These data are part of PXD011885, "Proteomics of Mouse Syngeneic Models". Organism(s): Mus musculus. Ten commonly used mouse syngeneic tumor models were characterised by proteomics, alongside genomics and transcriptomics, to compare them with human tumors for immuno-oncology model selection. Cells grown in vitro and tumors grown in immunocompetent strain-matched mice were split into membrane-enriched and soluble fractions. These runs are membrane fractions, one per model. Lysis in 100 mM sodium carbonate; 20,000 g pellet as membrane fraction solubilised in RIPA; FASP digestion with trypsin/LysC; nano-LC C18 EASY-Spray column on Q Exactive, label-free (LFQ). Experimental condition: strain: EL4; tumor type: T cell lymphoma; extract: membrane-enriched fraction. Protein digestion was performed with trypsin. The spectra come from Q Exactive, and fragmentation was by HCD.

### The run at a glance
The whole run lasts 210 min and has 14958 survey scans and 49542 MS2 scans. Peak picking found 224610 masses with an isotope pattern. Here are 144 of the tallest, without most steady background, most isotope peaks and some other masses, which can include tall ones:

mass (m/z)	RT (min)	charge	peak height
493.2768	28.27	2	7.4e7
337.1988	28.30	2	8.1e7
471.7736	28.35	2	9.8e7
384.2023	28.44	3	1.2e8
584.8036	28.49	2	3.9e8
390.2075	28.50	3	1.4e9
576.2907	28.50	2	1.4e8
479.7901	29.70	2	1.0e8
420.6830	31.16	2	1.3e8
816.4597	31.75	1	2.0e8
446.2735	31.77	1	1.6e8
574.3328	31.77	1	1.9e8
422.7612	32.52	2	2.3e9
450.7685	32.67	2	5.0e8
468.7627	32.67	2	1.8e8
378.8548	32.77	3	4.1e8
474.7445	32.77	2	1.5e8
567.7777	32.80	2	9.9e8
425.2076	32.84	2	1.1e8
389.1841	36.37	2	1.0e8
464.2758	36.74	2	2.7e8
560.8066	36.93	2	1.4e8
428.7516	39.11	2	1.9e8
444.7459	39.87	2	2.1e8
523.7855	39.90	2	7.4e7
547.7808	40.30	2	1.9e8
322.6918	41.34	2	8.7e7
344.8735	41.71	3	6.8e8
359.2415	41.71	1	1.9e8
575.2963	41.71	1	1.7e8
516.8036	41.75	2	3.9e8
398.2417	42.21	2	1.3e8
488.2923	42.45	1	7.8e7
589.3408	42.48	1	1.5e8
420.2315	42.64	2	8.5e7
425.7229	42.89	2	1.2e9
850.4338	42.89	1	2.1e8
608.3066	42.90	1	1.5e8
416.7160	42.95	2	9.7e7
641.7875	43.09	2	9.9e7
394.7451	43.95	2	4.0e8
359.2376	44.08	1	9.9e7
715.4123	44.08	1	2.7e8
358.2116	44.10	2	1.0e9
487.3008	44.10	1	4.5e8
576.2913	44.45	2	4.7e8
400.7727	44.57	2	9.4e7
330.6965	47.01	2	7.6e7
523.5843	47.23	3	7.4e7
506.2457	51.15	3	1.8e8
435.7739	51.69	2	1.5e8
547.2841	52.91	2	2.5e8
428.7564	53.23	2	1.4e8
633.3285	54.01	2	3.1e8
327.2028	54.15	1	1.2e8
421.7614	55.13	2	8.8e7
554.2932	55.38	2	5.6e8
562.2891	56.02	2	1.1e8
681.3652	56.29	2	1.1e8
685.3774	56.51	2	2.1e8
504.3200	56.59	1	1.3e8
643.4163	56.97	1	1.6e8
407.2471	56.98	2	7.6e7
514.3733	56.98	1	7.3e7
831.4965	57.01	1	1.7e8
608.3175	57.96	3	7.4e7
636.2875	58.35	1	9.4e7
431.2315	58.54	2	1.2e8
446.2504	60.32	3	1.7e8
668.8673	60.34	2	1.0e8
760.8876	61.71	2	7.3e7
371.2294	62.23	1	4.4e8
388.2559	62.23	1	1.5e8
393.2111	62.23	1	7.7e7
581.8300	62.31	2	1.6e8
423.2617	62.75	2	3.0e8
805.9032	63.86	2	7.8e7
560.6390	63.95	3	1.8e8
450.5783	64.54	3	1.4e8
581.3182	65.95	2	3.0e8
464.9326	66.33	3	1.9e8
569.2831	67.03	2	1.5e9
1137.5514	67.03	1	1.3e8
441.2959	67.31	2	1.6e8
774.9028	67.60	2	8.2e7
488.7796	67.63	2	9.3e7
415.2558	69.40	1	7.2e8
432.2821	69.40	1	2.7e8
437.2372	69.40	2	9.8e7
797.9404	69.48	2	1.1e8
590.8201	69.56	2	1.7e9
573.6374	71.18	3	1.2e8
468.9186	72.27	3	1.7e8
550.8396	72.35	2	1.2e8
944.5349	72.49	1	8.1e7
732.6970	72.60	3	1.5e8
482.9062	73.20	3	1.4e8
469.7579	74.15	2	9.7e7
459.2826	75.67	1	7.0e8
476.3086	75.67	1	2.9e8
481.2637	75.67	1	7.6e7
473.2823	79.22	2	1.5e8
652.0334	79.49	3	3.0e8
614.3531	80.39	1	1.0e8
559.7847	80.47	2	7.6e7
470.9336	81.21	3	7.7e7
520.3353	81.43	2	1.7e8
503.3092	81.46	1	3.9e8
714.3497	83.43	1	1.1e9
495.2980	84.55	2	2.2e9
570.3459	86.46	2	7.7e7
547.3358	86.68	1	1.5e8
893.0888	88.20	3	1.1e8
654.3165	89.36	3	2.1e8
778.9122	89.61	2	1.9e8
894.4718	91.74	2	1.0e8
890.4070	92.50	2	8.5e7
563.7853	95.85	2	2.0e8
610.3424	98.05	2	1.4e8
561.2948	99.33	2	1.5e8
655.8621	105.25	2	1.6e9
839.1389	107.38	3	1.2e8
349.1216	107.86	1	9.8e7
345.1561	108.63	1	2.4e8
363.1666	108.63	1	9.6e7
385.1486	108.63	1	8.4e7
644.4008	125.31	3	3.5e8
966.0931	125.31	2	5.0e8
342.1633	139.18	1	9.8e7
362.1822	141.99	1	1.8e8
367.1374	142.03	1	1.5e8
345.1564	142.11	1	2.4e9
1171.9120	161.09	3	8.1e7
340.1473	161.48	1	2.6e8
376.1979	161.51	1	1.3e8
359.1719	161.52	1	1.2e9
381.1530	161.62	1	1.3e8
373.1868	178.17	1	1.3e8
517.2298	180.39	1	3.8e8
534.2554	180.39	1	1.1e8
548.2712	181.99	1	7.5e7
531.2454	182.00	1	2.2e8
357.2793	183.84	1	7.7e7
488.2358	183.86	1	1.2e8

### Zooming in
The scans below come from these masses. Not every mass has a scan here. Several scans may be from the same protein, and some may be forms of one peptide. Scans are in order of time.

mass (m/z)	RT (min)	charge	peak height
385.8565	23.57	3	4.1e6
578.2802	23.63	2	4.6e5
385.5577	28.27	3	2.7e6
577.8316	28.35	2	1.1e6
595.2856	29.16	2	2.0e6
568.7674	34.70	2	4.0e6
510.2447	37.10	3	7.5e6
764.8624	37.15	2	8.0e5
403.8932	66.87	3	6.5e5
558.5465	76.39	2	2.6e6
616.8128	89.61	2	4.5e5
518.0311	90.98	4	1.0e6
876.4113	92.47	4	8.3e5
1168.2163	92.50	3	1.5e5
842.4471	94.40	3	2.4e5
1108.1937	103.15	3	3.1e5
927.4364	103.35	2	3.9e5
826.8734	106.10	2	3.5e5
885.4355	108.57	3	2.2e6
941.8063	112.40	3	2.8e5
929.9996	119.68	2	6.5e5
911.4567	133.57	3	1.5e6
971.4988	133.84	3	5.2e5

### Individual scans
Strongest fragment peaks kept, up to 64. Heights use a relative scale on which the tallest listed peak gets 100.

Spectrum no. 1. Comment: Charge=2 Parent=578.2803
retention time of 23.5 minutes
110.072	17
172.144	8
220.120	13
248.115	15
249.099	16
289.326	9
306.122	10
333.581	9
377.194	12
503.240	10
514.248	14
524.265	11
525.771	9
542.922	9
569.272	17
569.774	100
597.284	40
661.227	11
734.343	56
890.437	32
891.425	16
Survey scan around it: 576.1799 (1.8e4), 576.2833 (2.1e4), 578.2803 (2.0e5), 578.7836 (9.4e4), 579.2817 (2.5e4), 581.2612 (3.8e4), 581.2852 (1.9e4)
Explained peaks:
- 597.284: y4
- 734.343: y5 +H
- 890.437: y7 +GV
- 514.248: y8²⁺ +H
- 248.115: b2-H2O
- 249.099: b2-NH3
- 306.122: b3-NH3
- 569.272: prec-H2O²⁺
- 569.774: prec-NH3²⁺
- 110.072: immonium H
First choice: QHGVHYVC(+57.02)R, 99%

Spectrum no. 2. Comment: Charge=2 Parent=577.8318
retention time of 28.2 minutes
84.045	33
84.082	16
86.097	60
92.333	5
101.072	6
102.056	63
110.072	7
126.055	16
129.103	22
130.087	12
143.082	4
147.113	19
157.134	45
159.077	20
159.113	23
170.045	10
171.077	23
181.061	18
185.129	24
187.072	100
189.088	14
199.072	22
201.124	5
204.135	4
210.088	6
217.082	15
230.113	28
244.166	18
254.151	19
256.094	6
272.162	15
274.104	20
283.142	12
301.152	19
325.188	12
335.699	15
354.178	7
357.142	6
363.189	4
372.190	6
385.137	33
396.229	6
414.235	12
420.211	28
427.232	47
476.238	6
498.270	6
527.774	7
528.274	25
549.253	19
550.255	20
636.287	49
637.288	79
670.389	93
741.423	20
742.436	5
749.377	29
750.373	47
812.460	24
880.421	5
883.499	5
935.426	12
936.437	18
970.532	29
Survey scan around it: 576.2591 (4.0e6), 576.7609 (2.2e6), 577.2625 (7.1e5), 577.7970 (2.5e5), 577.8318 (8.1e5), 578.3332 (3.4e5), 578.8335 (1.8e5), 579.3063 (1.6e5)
Explained peaks:
- 147.113: y1 +K
- 244.166: y2 +P
- 670.389: y7
- 335.699: y7²⁺
- 741.423: y8 +A
- 812.460: y9 +A
- 883.499: y10 +A
- 970.532: y11 +S
- 185.129: b2 +AL
- 272.162: b3 +S
- 414.235: b5 +AA
- 129.103: y1-H2O
- 130.087: y1-NH3
- 254.151: b3-H2O
- 325.188: b4-H2O
- 396.229: b5-H2O
- 157.134: a2
- 230.113: SAA internal
- 301.152: SAAA internal
- 427.232: PGSGK internal
- 84.082: immonium K-NH3
- 86.097: immonium L/I
First choice: ALSAAAPGSGKPK, 99%
Probably co-isolated: ESGELSEGSEK, 2+, precursor 576.26. Ions: b2 217.082, b3 274.104, y3 363.189, y4 420.211, y5 549.253, y6 636.287

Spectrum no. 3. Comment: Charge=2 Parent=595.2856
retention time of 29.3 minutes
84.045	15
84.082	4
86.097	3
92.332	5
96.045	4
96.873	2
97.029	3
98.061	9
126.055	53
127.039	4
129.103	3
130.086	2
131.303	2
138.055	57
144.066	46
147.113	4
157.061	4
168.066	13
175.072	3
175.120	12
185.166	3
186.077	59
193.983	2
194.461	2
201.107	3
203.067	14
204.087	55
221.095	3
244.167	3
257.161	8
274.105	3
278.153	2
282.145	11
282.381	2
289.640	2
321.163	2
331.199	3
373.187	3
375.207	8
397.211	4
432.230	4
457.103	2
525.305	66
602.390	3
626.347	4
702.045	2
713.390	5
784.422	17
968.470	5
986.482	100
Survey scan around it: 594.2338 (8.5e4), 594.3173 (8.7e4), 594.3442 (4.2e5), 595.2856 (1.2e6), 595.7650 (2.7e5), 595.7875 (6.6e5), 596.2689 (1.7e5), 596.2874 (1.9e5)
Explained peaks:
- 147.113: y1 +K
- 244.167: y2 +P
- 331.199: y3 +S
- 525.305: y5 +PP
- 626.347: y6 +T
- 713.390: y7 +S
- 784.422: y8 +A
- 203.067: b2 +SD
- 274.105: b3 +A
- 129.103: y1-H2O
- 130.086: y1-NH3
- 175.072: a2
- 138.055: HexNAc fragment
- 144.066: HexNAc fragment
- 168.066: HexNAc-2H2O
- 186.077: HexNAc-H2O
- 204.087: HexNAc
- 986.482: Y0
- 282.145: PPS internal
- 84.082: immonium K-NH3
First choice: SDASTPPSPK with O-linked sugar of composition HexNAc1 (+203.079 Da) (unlocalised), 90%

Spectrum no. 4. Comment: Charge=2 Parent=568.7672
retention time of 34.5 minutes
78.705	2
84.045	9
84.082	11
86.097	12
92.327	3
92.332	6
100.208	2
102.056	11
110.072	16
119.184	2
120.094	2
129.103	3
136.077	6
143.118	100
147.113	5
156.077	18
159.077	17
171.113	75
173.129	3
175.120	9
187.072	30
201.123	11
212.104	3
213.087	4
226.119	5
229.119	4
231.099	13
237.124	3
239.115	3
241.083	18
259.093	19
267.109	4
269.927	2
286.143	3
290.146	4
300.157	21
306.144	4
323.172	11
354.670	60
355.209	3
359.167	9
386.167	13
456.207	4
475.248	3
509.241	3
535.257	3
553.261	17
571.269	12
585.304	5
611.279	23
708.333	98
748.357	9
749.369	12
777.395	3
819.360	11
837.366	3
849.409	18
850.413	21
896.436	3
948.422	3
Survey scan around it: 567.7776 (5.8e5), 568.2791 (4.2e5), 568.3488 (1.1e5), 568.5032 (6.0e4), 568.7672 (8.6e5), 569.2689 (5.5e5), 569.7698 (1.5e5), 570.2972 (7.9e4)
Explained peaks: none made
First choice: no peptide assigned

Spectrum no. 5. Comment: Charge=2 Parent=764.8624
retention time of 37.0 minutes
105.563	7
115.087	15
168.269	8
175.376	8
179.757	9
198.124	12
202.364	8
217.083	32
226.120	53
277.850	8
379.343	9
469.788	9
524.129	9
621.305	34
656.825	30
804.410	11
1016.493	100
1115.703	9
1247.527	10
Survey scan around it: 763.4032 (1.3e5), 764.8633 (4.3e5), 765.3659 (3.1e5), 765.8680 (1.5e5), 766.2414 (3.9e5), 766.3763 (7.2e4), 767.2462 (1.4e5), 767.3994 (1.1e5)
Explained peaks:
- 804.410: y7
- 1016.493: y9 +PD
- 621.305: y11²⁺ +PQ
- 656.825: y12²⁺ +A
- 217.083: b2 +TD
- 198.124: PQ-CO internal
- 226.120: PQ internal
First choice: TDAPQPDVKDEEGK, 90%

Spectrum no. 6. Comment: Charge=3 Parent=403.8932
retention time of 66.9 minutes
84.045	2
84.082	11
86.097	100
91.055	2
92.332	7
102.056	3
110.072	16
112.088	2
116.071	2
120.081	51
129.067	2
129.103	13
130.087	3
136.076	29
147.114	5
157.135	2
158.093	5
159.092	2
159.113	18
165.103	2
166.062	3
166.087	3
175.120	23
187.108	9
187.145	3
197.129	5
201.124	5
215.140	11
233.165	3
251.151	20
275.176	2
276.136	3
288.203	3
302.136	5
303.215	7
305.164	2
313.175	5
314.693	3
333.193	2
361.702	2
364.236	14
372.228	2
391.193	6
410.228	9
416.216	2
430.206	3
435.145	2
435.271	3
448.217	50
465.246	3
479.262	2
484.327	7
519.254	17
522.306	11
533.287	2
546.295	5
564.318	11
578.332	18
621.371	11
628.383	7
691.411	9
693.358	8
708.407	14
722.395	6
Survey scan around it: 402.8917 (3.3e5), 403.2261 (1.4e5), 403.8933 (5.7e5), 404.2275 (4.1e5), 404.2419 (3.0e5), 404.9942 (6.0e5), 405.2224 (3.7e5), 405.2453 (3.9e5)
Explained peaks:
- 175.120: y1 +R
- 391.193: y3 +SE
- 448.217: y4 +G
- 519.254: y5 +A
- 251.151: b2 +LH
- 364.236: b3 +L
- 578.332: b5 +VD
- 691.411: b6 +L
- 158.093: y1-NH3
- 430.206: y4-H2O
- 129.067: AG internal
- 465.246: HLVD internal
- 84.045: immonium E-H2O
- 86.097: immonium L/I
- 102.056: immonium E
- 110.072: immonium H
- 112.088: immonium R-NH3
First choice: LHLVDLAGSER, 95%

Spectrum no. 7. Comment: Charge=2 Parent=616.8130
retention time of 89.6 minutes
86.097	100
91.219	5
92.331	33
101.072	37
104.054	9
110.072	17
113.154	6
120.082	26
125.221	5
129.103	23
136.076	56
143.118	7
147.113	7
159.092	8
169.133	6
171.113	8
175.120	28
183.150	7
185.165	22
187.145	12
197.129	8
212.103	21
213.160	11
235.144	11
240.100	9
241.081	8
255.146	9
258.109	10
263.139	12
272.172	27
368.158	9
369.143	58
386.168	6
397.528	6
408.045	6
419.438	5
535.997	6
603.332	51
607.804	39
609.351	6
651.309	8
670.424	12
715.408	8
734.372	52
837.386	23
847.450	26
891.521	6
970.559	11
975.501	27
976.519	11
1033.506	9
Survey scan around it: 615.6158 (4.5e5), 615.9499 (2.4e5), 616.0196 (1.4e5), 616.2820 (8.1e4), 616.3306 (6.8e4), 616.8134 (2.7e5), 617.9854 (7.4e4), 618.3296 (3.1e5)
Explained peaks:
- 175.120: y1 +R
- 272.172: y2 +P
- 603.332: y5 +SLM
- 734.372: y6 +M
- 847.450: y7 +L
- 975.501: y8 +Q
- 258.109: b2 +QE
- 386.168: b3 +Q
- 255.146: y2-NH3
- 240.100: b2-H2O
- 241.081: b2-NH3
- 368.158: b3-H2O
- 369.143: b3-NH3
- 101.072: a1
- 607.804: prec-H2O²⁺
- 86.097: immonium L/I
- 104.054: immonium M
First choice: QEQLMSLMPR, 99%

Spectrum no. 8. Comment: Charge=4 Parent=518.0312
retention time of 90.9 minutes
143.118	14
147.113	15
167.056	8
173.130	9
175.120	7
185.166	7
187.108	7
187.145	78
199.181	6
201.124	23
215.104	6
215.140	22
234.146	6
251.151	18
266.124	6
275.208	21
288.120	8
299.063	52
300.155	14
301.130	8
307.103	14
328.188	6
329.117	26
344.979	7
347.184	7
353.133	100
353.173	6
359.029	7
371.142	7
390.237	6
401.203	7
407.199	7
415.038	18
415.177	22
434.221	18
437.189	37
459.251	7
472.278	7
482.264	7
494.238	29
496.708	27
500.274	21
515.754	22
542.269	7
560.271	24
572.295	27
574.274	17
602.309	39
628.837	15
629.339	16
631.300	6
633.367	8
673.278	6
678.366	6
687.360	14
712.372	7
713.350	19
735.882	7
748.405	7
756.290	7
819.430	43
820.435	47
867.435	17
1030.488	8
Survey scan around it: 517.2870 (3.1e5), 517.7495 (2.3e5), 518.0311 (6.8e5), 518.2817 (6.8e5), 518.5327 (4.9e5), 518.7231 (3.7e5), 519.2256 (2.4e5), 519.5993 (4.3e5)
Explained peaks:
- 147.113: y1 +K
- 275.208: y2 +K
- 390.237: y3 +D
- 867.435: y7
- 434.221: y7²⁺
- 515.754: y8²⁺ +Y
- 572.295: y9²⁺ +L
- 628.837: y10²⁺ +I
- 678.366: y11²⁺ +V
- 735.882: y12²⁺ +D
- 201.124: b2 +VT
- 500.274: b5 +EGL
- 187.108: y3-NH3²⁺
- 713.350: y6-NH3
- 482.264: b5-H2O
- 173.130: a2
- 472.278: a5
- 288.120: TEG internal
- 300.155: EGL internal
- 328.188: LVD internal
- 401.203: TEGL internal
- 629.339: y10²⁺ M+1
First choice: VTEGLVDVILYHQPDDKK, 99%

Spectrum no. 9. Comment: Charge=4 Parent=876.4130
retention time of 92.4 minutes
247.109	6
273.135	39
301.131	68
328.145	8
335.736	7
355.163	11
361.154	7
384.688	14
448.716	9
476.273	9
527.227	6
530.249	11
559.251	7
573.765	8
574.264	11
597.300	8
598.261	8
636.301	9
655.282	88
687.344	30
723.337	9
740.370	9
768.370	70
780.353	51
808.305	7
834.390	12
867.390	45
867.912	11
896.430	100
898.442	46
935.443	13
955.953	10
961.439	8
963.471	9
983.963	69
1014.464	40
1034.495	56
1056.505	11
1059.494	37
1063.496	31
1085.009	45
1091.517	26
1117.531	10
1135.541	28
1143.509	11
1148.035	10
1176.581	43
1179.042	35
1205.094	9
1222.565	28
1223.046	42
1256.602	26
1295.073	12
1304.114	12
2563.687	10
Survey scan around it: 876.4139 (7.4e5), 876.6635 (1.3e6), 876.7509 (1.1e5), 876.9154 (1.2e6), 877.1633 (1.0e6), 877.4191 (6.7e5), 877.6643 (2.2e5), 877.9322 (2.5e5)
Explained peaks:
- 476.273: y4
- 636.301: y5 +C(+57.02)
- 723.337: y6 +S
- 780.353: y7 +G
- 867.390: y8 +S
- 1014.464: y9 +F
- 1143.509: y10 +E
- 1256.602: y11 +I
- 983.963: y18²⁺
- 1034.495: y19²⁺ +T
- 1085.009: y20²⁺ +T
- 1135.541: y21²⁺ +T
- 1179.042: y22²⁺ +S
- 1222.565: y23²⁺ +S
- 1304.114: y24²⁺ +Y
- 301.131: b2 +HY
- 527.227: b4 +PE
- 598.261: b5 +A
- 655.282: b6 +G
- 328.145: b6²⁺
- 768.370: b7 +I
- 384.688: b7²⁺
- 896.430: b8 +Q
- 448.716: b8²⁺
- 1059.494: b9 +Y
- 530.249: b9²⁺
- 573.765: b10²⁺ +S
- 961.439: b18²⁺
- 1295.073: y24-H2O²⁺
- 273.135: a2
- 740.370: a7
- 355.163: PEAG internal
- 361.154: C(+57.02)SL internal
- 574.264: b10²⁺ M+1
First choice: HYPEAGIQYSSTTTGDGRPLDIEFSGSC(+57.02)SLEK, 99%
Probably co-isolated: DFNSIIQTC(+57.02)SGNIQR, 2+, precursor 876.92. Ions: y7 834.390, y8 935.443, y9 1063.496, y10 1176.581

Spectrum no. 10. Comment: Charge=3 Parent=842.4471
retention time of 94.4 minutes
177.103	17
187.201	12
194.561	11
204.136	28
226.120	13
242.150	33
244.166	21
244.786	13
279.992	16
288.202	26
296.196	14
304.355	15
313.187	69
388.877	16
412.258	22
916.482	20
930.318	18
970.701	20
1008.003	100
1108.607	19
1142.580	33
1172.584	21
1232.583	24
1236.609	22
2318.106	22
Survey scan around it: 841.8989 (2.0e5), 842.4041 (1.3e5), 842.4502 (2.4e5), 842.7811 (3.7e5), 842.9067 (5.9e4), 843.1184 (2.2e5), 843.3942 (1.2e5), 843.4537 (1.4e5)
Explained peaks:
- 244.166: y2 +PK
- 1232.583: y11
- 1008.003: y18²⁺
- 242.150: b3 +AAV
- 313.187: b4 +A
- 412.258: b5 +V
- 296.196: VVP internal
First choice: AAVAVVPLLSEDKPVTMSETENPK, 90%

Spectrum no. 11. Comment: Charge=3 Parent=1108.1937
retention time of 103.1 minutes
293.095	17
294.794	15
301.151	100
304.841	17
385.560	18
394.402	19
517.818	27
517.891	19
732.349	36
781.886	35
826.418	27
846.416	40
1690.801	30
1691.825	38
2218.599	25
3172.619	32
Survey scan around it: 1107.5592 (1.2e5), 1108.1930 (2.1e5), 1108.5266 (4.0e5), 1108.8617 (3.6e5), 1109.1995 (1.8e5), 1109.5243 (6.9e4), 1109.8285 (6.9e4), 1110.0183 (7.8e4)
Explained peaks:
- 301.151: y3 +PGQ
- 826.418: b7
- 732.349: b13²⁺
- 781.886: b14²⁺ +V
- 1690.801: b15 +Q
First choice: DLFLEHAHSLADNVQPISTETTATNSDNPGQ, 60%

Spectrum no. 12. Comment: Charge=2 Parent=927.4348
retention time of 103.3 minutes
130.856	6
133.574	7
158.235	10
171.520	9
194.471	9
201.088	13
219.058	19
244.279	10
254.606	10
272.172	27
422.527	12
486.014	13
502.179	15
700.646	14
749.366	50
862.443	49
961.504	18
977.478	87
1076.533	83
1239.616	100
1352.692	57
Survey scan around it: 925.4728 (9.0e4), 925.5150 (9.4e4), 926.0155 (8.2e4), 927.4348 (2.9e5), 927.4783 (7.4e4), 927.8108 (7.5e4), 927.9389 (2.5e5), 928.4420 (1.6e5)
Explained peaks:
- 272.172: y2 +PR
- 749.366: y7
- 862.443: y8 +I
- 977.478: y9 +D
- 1076.533: y10 +V
- 1239.616: y11 +Y
- 1352.692: y12 +L
- 502.179: b5
- 201.088: EA internal
First choice: GDEAELYVDIGAYGEPR, 90%

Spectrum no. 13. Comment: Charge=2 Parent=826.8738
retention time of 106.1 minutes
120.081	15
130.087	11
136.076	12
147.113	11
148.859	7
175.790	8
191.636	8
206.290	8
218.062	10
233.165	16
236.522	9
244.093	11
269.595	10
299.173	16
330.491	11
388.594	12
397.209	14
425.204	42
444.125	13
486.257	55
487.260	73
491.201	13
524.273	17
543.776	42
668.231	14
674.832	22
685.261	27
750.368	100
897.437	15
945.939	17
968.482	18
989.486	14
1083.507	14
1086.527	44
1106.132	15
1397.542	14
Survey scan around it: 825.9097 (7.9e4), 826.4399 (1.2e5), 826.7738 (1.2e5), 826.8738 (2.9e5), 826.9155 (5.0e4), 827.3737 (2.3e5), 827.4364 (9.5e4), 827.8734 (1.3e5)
Explained peaks:
- 147.113: y1 +K
- 425.204: y3 +YD
- 524.273: y4 +V
- 750.368: y6 +PE
- 897.437: y7 +F
- 968.482: y8 +A
- 1083.507: y9 +D
- 685.261: b6
- 130.087: y1-NH3
- 668.231: b6-NH3
- 120.081: immonium F
- 136.076: immonium Y
First choice: (-17.03)-QLGC(+57.02)QDAFPEVYDK, 99%

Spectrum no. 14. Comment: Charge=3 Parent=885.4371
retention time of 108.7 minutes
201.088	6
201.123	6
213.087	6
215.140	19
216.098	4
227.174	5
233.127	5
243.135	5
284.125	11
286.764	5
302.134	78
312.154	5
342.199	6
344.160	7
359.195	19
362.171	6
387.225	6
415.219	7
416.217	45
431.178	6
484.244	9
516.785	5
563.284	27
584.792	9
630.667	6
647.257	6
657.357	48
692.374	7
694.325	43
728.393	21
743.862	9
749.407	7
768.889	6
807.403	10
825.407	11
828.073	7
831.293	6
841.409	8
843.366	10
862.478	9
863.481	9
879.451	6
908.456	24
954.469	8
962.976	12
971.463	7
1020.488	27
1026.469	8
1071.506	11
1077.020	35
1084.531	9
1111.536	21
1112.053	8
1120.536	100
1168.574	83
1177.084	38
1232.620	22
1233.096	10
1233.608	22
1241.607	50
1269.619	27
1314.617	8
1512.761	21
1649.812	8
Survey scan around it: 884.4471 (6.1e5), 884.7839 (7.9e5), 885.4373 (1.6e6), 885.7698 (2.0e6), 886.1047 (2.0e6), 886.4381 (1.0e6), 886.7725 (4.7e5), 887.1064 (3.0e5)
Explained peaks:
- 359.195: y3 +PDK
- 416.217: y4 +G
- 563.284: y5 +F
- 694.325: y6 +M
- 807.403: y7 +I
- 908.456: y8 +T
- 1071.506: y9 +Y
- 1168.574: y10 +P
- 584.792: y10²⁺
- 1269.619: y11 +T
- 1512.761: y13 +DK
- 1649.812: y14 +H
- 825.407: y14²⁺
- 962.976: y16²⁺ +QF
- 1020.488: y17²⁺ +D
- 1077.020: y18²⁺ +L
- 1120.536: y19²⁺ +S
- 1177.084: y20²⁺ +L
- 1241.607: y21²⁺ +E
- 828.073: y21³⁺
- 302.134: b3 +TAE
- 415.219: b4 +L
- 743.862: b13²⁺
- 954.469: y16-NH3²⁺
- 1232.620: y21-H2O²⁺
- 1233.096: y21-NH3²⁺
- 284.125: b3-H2O
- 484.244: b5-H2O
- 841.409: b8-NH3
- 1111.536: b19-NH3²⁺
- 387.225: a4
- 201.088: AE internal
- 201.123: LS internal
- 213.087: PD internal
- 215.140: TI internal
- 243.135: EL internal
- 344.160: TPY-H2O internal
- 362.171: TPY internal
- 1233.608: y21-NH3²⁺ M+1
First choice: TAELSLDQFHDKTPYTIMFGPDK, 99%

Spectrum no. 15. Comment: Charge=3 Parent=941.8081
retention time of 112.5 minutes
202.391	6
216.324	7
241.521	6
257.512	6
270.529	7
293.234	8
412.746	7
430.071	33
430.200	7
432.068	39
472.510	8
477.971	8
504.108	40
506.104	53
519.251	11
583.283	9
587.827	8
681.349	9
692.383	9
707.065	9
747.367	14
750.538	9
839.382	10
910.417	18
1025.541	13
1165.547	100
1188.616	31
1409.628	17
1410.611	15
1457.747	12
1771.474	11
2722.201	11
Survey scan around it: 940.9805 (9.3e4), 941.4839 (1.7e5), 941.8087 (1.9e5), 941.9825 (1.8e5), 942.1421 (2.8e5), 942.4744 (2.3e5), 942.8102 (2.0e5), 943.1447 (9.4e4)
Explained peaks:
- 519.251: y4
- 747.367: y6 +LD
- 910.417: y7 +Y
- 1165.547: y10 +PSA
- 583.283: y10²⁺
- 1409.628: y12 +DE
- 1025.541: b10
- 1188.616: b11 +Y
First choice: ALC(+57.02)LGKPADVYLIDEPSAYLDSEQR, 90%

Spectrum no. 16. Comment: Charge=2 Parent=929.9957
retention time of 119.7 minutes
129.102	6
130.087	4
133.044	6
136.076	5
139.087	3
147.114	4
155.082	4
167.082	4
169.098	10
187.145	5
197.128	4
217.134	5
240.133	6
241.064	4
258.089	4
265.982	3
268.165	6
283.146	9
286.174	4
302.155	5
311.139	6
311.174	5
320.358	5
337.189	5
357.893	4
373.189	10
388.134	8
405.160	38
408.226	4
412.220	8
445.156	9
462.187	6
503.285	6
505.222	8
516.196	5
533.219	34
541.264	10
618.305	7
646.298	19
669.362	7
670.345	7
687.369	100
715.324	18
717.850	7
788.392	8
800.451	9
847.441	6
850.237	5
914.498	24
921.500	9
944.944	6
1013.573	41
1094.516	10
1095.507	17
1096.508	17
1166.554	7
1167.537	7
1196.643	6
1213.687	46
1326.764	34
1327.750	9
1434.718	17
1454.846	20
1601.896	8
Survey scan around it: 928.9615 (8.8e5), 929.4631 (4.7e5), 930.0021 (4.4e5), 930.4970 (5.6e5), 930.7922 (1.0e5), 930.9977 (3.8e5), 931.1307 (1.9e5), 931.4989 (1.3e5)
Explained peaks:
- 147.114: y1 +K
- 503.285: y4 +NLE
- 687.369: y6 +PS
- 800.451: y7 +L
- 914.498: y8 +N
- 1013.573: y9 +V
- 1213.687: y11 +SI
- 1326.764: y12 +L
- 1454.846: y14 +GA
- 1601.896: y15 +F
- 258.089: b2 +C(+57.02)P
- 405.160: b3 +F
- 462.187: b4 +G
- 533.219: b5 +A
- 646.298: b6 +L
- 129.102: y1-H2O
- 130.087: y1-NH3
- 669.362: y6-H2O
- 670.345: y6-NH3
- 1196.643: y11-NH3
- 715.324: b7-H2O
- 133.044: a1
- 505.222: a5
- 618.305: a6
- 373.189: PFGA internal
- 412.220: NLPS internal
- 541.264: PSNLE internal
First choice: C(+57.02)PFGALSIVNLPSNLEK, 99%

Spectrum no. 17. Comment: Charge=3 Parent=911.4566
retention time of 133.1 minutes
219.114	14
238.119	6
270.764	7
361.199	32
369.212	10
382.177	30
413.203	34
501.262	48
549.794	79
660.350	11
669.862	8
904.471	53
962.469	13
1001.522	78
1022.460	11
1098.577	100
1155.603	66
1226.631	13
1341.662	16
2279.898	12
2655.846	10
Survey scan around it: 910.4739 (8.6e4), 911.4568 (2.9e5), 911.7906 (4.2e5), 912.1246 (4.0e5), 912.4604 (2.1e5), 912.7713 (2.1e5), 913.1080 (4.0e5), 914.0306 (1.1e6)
Explained peaks:
- 361.199: y2 +WR
- 660.350: y5 +GLE
- 904.471: y7 +PF
- 1001.522: y8 +P
- 501.262: y8²⁺
- 1098.577: y9 +P
- 549.794: y9²⁺
- 1155.603: y10 +G
- 1226.631: y11 +A
- 1341.662: y12 +D
- 219.114: b2 +FA
- 382.177: b3 +Y
- 369.212: PSAL internal
- 413.203: PSLD internal
First choice: FAYAPSALEGSPSLDAGPPPFGLEWR, 90%

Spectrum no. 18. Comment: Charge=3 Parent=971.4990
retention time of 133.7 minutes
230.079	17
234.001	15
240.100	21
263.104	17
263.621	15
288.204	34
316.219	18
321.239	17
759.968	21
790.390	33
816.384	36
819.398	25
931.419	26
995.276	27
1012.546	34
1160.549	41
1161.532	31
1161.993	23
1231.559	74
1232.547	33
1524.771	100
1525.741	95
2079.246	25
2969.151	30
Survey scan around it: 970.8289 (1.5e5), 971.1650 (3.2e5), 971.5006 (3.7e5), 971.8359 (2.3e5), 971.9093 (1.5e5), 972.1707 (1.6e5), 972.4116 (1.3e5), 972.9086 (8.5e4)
Explained peaks: none made
First choice: unassigned

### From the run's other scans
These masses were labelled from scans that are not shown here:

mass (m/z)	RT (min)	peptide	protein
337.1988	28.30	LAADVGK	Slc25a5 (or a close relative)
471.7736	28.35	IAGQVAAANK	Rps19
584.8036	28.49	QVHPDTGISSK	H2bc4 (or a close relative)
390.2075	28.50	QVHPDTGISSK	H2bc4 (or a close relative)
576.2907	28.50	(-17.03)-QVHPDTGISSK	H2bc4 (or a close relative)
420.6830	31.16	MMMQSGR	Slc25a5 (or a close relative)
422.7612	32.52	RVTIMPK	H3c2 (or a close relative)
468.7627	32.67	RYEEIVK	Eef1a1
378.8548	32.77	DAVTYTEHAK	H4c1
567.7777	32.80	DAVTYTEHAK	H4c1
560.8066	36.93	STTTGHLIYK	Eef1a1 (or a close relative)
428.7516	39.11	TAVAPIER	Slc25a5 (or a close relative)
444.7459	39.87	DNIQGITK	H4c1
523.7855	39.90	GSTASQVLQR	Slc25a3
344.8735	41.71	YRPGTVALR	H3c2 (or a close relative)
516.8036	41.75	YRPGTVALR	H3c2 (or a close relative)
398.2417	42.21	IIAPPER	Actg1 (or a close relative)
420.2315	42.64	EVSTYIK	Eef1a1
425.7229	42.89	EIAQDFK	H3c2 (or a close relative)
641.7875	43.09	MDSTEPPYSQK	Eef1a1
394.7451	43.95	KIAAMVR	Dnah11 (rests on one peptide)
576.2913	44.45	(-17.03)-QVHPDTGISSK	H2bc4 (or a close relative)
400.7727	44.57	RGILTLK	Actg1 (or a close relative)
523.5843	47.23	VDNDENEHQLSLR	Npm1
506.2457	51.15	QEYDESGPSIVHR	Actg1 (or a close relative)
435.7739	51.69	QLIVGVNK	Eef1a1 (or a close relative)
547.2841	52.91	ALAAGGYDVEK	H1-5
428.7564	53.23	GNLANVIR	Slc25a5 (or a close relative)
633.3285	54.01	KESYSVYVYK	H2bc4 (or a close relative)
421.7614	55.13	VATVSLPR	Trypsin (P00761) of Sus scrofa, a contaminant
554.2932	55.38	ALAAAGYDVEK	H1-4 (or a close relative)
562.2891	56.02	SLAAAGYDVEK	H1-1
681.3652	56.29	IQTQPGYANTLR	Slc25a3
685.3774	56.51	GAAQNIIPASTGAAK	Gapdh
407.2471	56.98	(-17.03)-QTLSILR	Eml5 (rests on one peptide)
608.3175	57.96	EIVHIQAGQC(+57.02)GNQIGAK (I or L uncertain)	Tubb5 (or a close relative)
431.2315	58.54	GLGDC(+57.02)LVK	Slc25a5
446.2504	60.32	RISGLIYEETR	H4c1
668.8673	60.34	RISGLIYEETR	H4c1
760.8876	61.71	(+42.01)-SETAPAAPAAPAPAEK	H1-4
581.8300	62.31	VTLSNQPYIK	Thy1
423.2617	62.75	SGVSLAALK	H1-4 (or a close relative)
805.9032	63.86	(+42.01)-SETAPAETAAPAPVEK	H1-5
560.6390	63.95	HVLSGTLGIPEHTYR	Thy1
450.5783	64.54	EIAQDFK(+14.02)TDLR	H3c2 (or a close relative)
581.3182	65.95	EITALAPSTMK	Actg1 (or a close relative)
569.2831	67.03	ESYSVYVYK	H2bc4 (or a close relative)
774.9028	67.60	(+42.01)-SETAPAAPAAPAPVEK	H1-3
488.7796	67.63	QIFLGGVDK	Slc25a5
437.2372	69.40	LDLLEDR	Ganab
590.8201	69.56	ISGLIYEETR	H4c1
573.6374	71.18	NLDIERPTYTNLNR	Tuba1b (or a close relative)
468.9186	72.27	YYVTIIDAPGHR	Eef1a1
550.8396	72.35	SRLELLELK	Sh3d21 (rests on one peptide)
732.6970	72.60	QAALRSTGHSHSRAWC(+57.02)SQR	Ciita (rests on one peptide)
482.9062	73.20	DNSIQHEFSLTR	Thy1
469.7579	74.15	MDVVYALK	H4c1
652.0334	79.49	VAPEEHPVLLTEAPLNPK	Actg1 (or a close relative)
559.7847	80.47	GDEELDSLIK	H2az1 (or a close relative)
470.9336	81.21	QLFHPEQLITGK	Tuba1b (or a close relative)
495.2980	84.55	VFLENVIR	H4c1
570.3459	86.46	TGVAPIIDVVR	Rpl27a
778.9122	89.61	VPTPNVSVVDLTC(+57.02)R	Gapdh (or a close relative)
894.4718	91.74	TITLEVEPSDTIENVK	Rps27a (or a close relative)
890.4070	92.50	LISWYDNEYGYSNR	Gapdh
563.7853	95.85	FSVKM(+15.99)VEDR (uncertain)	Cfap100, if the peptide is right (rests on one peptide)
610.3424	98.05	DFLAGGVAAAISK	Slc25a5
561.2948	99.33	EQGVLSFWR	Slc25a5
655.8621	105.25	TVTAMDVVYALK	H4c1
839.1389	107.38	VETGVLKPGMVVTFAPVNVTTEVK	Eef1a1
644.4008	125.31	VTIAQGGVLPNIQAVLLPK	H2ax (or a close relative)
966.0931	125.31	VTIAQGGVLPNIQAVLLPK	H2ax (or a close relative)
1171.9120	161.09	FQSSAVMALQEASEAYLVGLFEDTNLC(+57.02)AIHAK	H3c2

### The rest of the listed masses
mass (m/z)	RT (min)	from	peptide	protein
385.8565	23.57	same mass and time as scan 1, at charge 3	QHGVHYVC(+57.02)R	Tapbp
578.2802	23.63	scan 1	QHGVHYVC(+57.02)R	Tapbp
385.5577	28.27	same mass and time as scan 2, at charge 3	ALSAAAPGSGKPK	Slc25a1
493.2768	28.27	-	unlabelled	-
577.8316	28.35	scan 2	ALSAAAPGSGKPK	Slc25a1
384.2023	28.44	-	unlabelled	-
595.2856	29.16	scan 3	SDASTPPSPK, carrying O-linked sugar of composition HexNAc1 (+203.079 Da) at an undetermined site	Canx
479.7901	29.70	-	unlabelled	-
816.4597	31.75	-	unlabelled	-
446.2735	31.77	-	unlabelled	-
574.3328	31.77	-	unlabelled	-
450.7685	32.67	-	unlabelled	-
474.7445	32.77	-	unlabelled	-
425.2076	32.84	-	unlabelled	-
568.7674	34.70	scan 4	unlabelled	-
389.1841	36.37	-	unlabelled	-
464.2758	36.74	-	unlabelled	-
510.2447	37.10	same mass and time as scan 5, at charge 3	TDAPQPDVKDEEGK	Canx
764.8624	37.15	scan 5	TDAPQPDVKDEEGK	Canx
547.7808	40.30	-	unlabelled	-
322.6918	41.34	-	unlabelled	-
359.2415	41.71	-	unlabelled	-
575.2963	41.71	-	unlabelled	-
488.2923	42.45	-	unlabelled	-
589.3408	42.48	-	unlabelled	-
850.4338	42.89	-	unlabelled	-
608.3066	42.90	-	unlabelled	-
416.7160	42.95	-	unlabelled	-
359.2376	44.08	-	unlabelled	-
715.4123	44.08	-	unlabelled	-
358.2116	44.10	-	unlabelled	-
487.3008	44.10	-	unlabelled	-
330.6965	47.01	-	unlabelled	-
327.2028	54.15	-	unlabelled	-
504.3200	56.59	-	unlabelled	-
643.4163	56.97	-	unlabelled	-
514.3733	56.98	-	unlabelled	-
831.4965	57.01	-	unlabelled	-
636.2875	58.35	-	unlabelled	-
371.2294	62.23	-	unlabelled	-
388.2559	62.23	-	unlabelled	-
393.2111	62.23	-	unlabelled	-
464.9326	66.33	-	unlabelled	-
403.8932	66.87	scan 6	LHLVDLAGSER	Kif4 (or a close relative)
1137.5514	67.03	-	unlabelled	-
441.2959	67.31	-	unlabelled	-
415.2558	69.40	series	likely an ethoxylated polymer, one of a series 44.026 Da apart in neutral mass	-
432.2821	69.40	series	likely an ethoxylated polymer, one of a series 44.026 Da apart in neutral mass	-
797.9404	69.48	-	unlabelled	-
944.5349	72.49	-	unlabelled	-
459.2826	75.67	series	likely an ethoxylated polymer, one of a series 44.026 Da apart in neutral mass	-
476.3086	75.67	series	likely an ethoxylated polymer, one of a series 44.026 Da apart in neutral mass	-
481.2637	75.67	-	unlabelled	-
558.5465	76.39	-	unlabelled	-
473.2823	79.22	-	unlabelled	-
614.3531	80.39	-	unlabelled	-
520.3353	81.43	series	likely an ethoxylated polymer, one of a series 44.026 Da apart in neutral mass	-
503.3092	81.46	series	likely an ethoxylated polymer, one of a series 44.026 Da apart in neutral mass	-
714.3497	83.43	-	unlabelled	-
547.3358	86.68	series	likely an ethoxylated polymer, one of a series 44.026 Da apart in neutral mass	-
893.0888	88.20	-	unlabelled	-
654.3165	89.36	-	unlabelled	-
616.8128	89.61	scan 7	QEQLMSLMPR	Tmem59
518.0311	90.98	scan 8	VTEGLVDVILYHQPDDKK	Hnrnpr
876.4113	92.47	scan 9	HYPEAGIQYSSTTTGDGRPLDIEFSGSC(+57.02)SLEK	Ndufa10
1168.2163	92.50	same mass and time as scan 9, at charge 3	HYPEAGIQYSSTTTGDGRPLDIEFSGSC(+57.02)SLEK	Ndufa10
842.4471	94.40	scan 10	AAVAVVPLLSEDKPVTMSETENPK	Zc3h11a
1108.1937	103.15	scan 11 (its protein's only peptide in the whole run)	DLFLEHAHSLADNVQPISTETTATNSDNPGQ (uncertain)	Cebpg, if the peptide is right (rests on one peptide)
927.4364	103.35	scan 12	GDEAELYVDIGAYGEPR	Dhcr24
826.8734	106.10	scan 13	(-17.03)-QLGC(+57.02)QDAFPEVYDK	Dhcr24
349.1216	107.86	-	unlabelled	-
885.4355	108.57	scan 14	TAELSLDQFHDKTPYTIMFGPDK	Canx
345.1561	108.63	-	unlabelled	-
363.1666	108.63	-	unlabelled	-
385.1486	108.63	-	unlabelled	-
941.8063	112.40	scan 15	ALC(+57.02)LGKPADVYLIDEPSAYLDSEQR	Abce1
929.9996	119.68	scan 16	C(+57.02)PFGALSIVNLPSNLEK	Abce1
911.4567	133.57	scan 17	FAYAPSALEGSPSLDAGPPPFGLEWR	Tapbp
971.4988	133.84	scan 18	unlabelled	-
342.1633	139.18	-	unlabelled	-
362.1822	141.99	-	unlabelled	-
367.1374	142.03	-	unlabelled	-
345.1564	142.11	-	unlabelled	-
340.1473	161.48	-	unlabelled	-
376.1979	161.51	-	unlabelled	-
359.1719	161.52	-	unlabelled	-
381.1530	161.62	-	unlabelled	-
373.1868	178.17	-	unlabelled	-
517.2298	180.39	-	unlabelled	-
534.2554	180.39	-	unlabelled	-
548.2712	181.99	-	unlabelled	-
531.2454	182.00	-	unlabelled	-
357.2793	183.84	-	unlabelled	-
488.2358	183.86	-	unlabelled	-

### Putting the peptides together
- Scans 1 and 17: 2 peptides of Tapasin (Tapbp, Q9R233). These scans cover residues 185-210 and 378-386 of its 465 residues.
- Scans 3, 5 and 14: 3 peptides of Calnexin (Canx, P35564). These scans cover residues 49-58, 172-194 and 518-531 of its 591 residues.
- Scans 12 and 13: 2 peptides of Delta(24)-sterol reductase (Dhcr24, Q8VCH6). These scans cover residues 428-444 and 496-509 of its 516 residues.
- Scans 15 and 16: 2 peptides of ATP-binding cassette sub-family E member 1 (Abce1, P61222). These scans cover residues 65-81 and 473-497 of its 599 residues.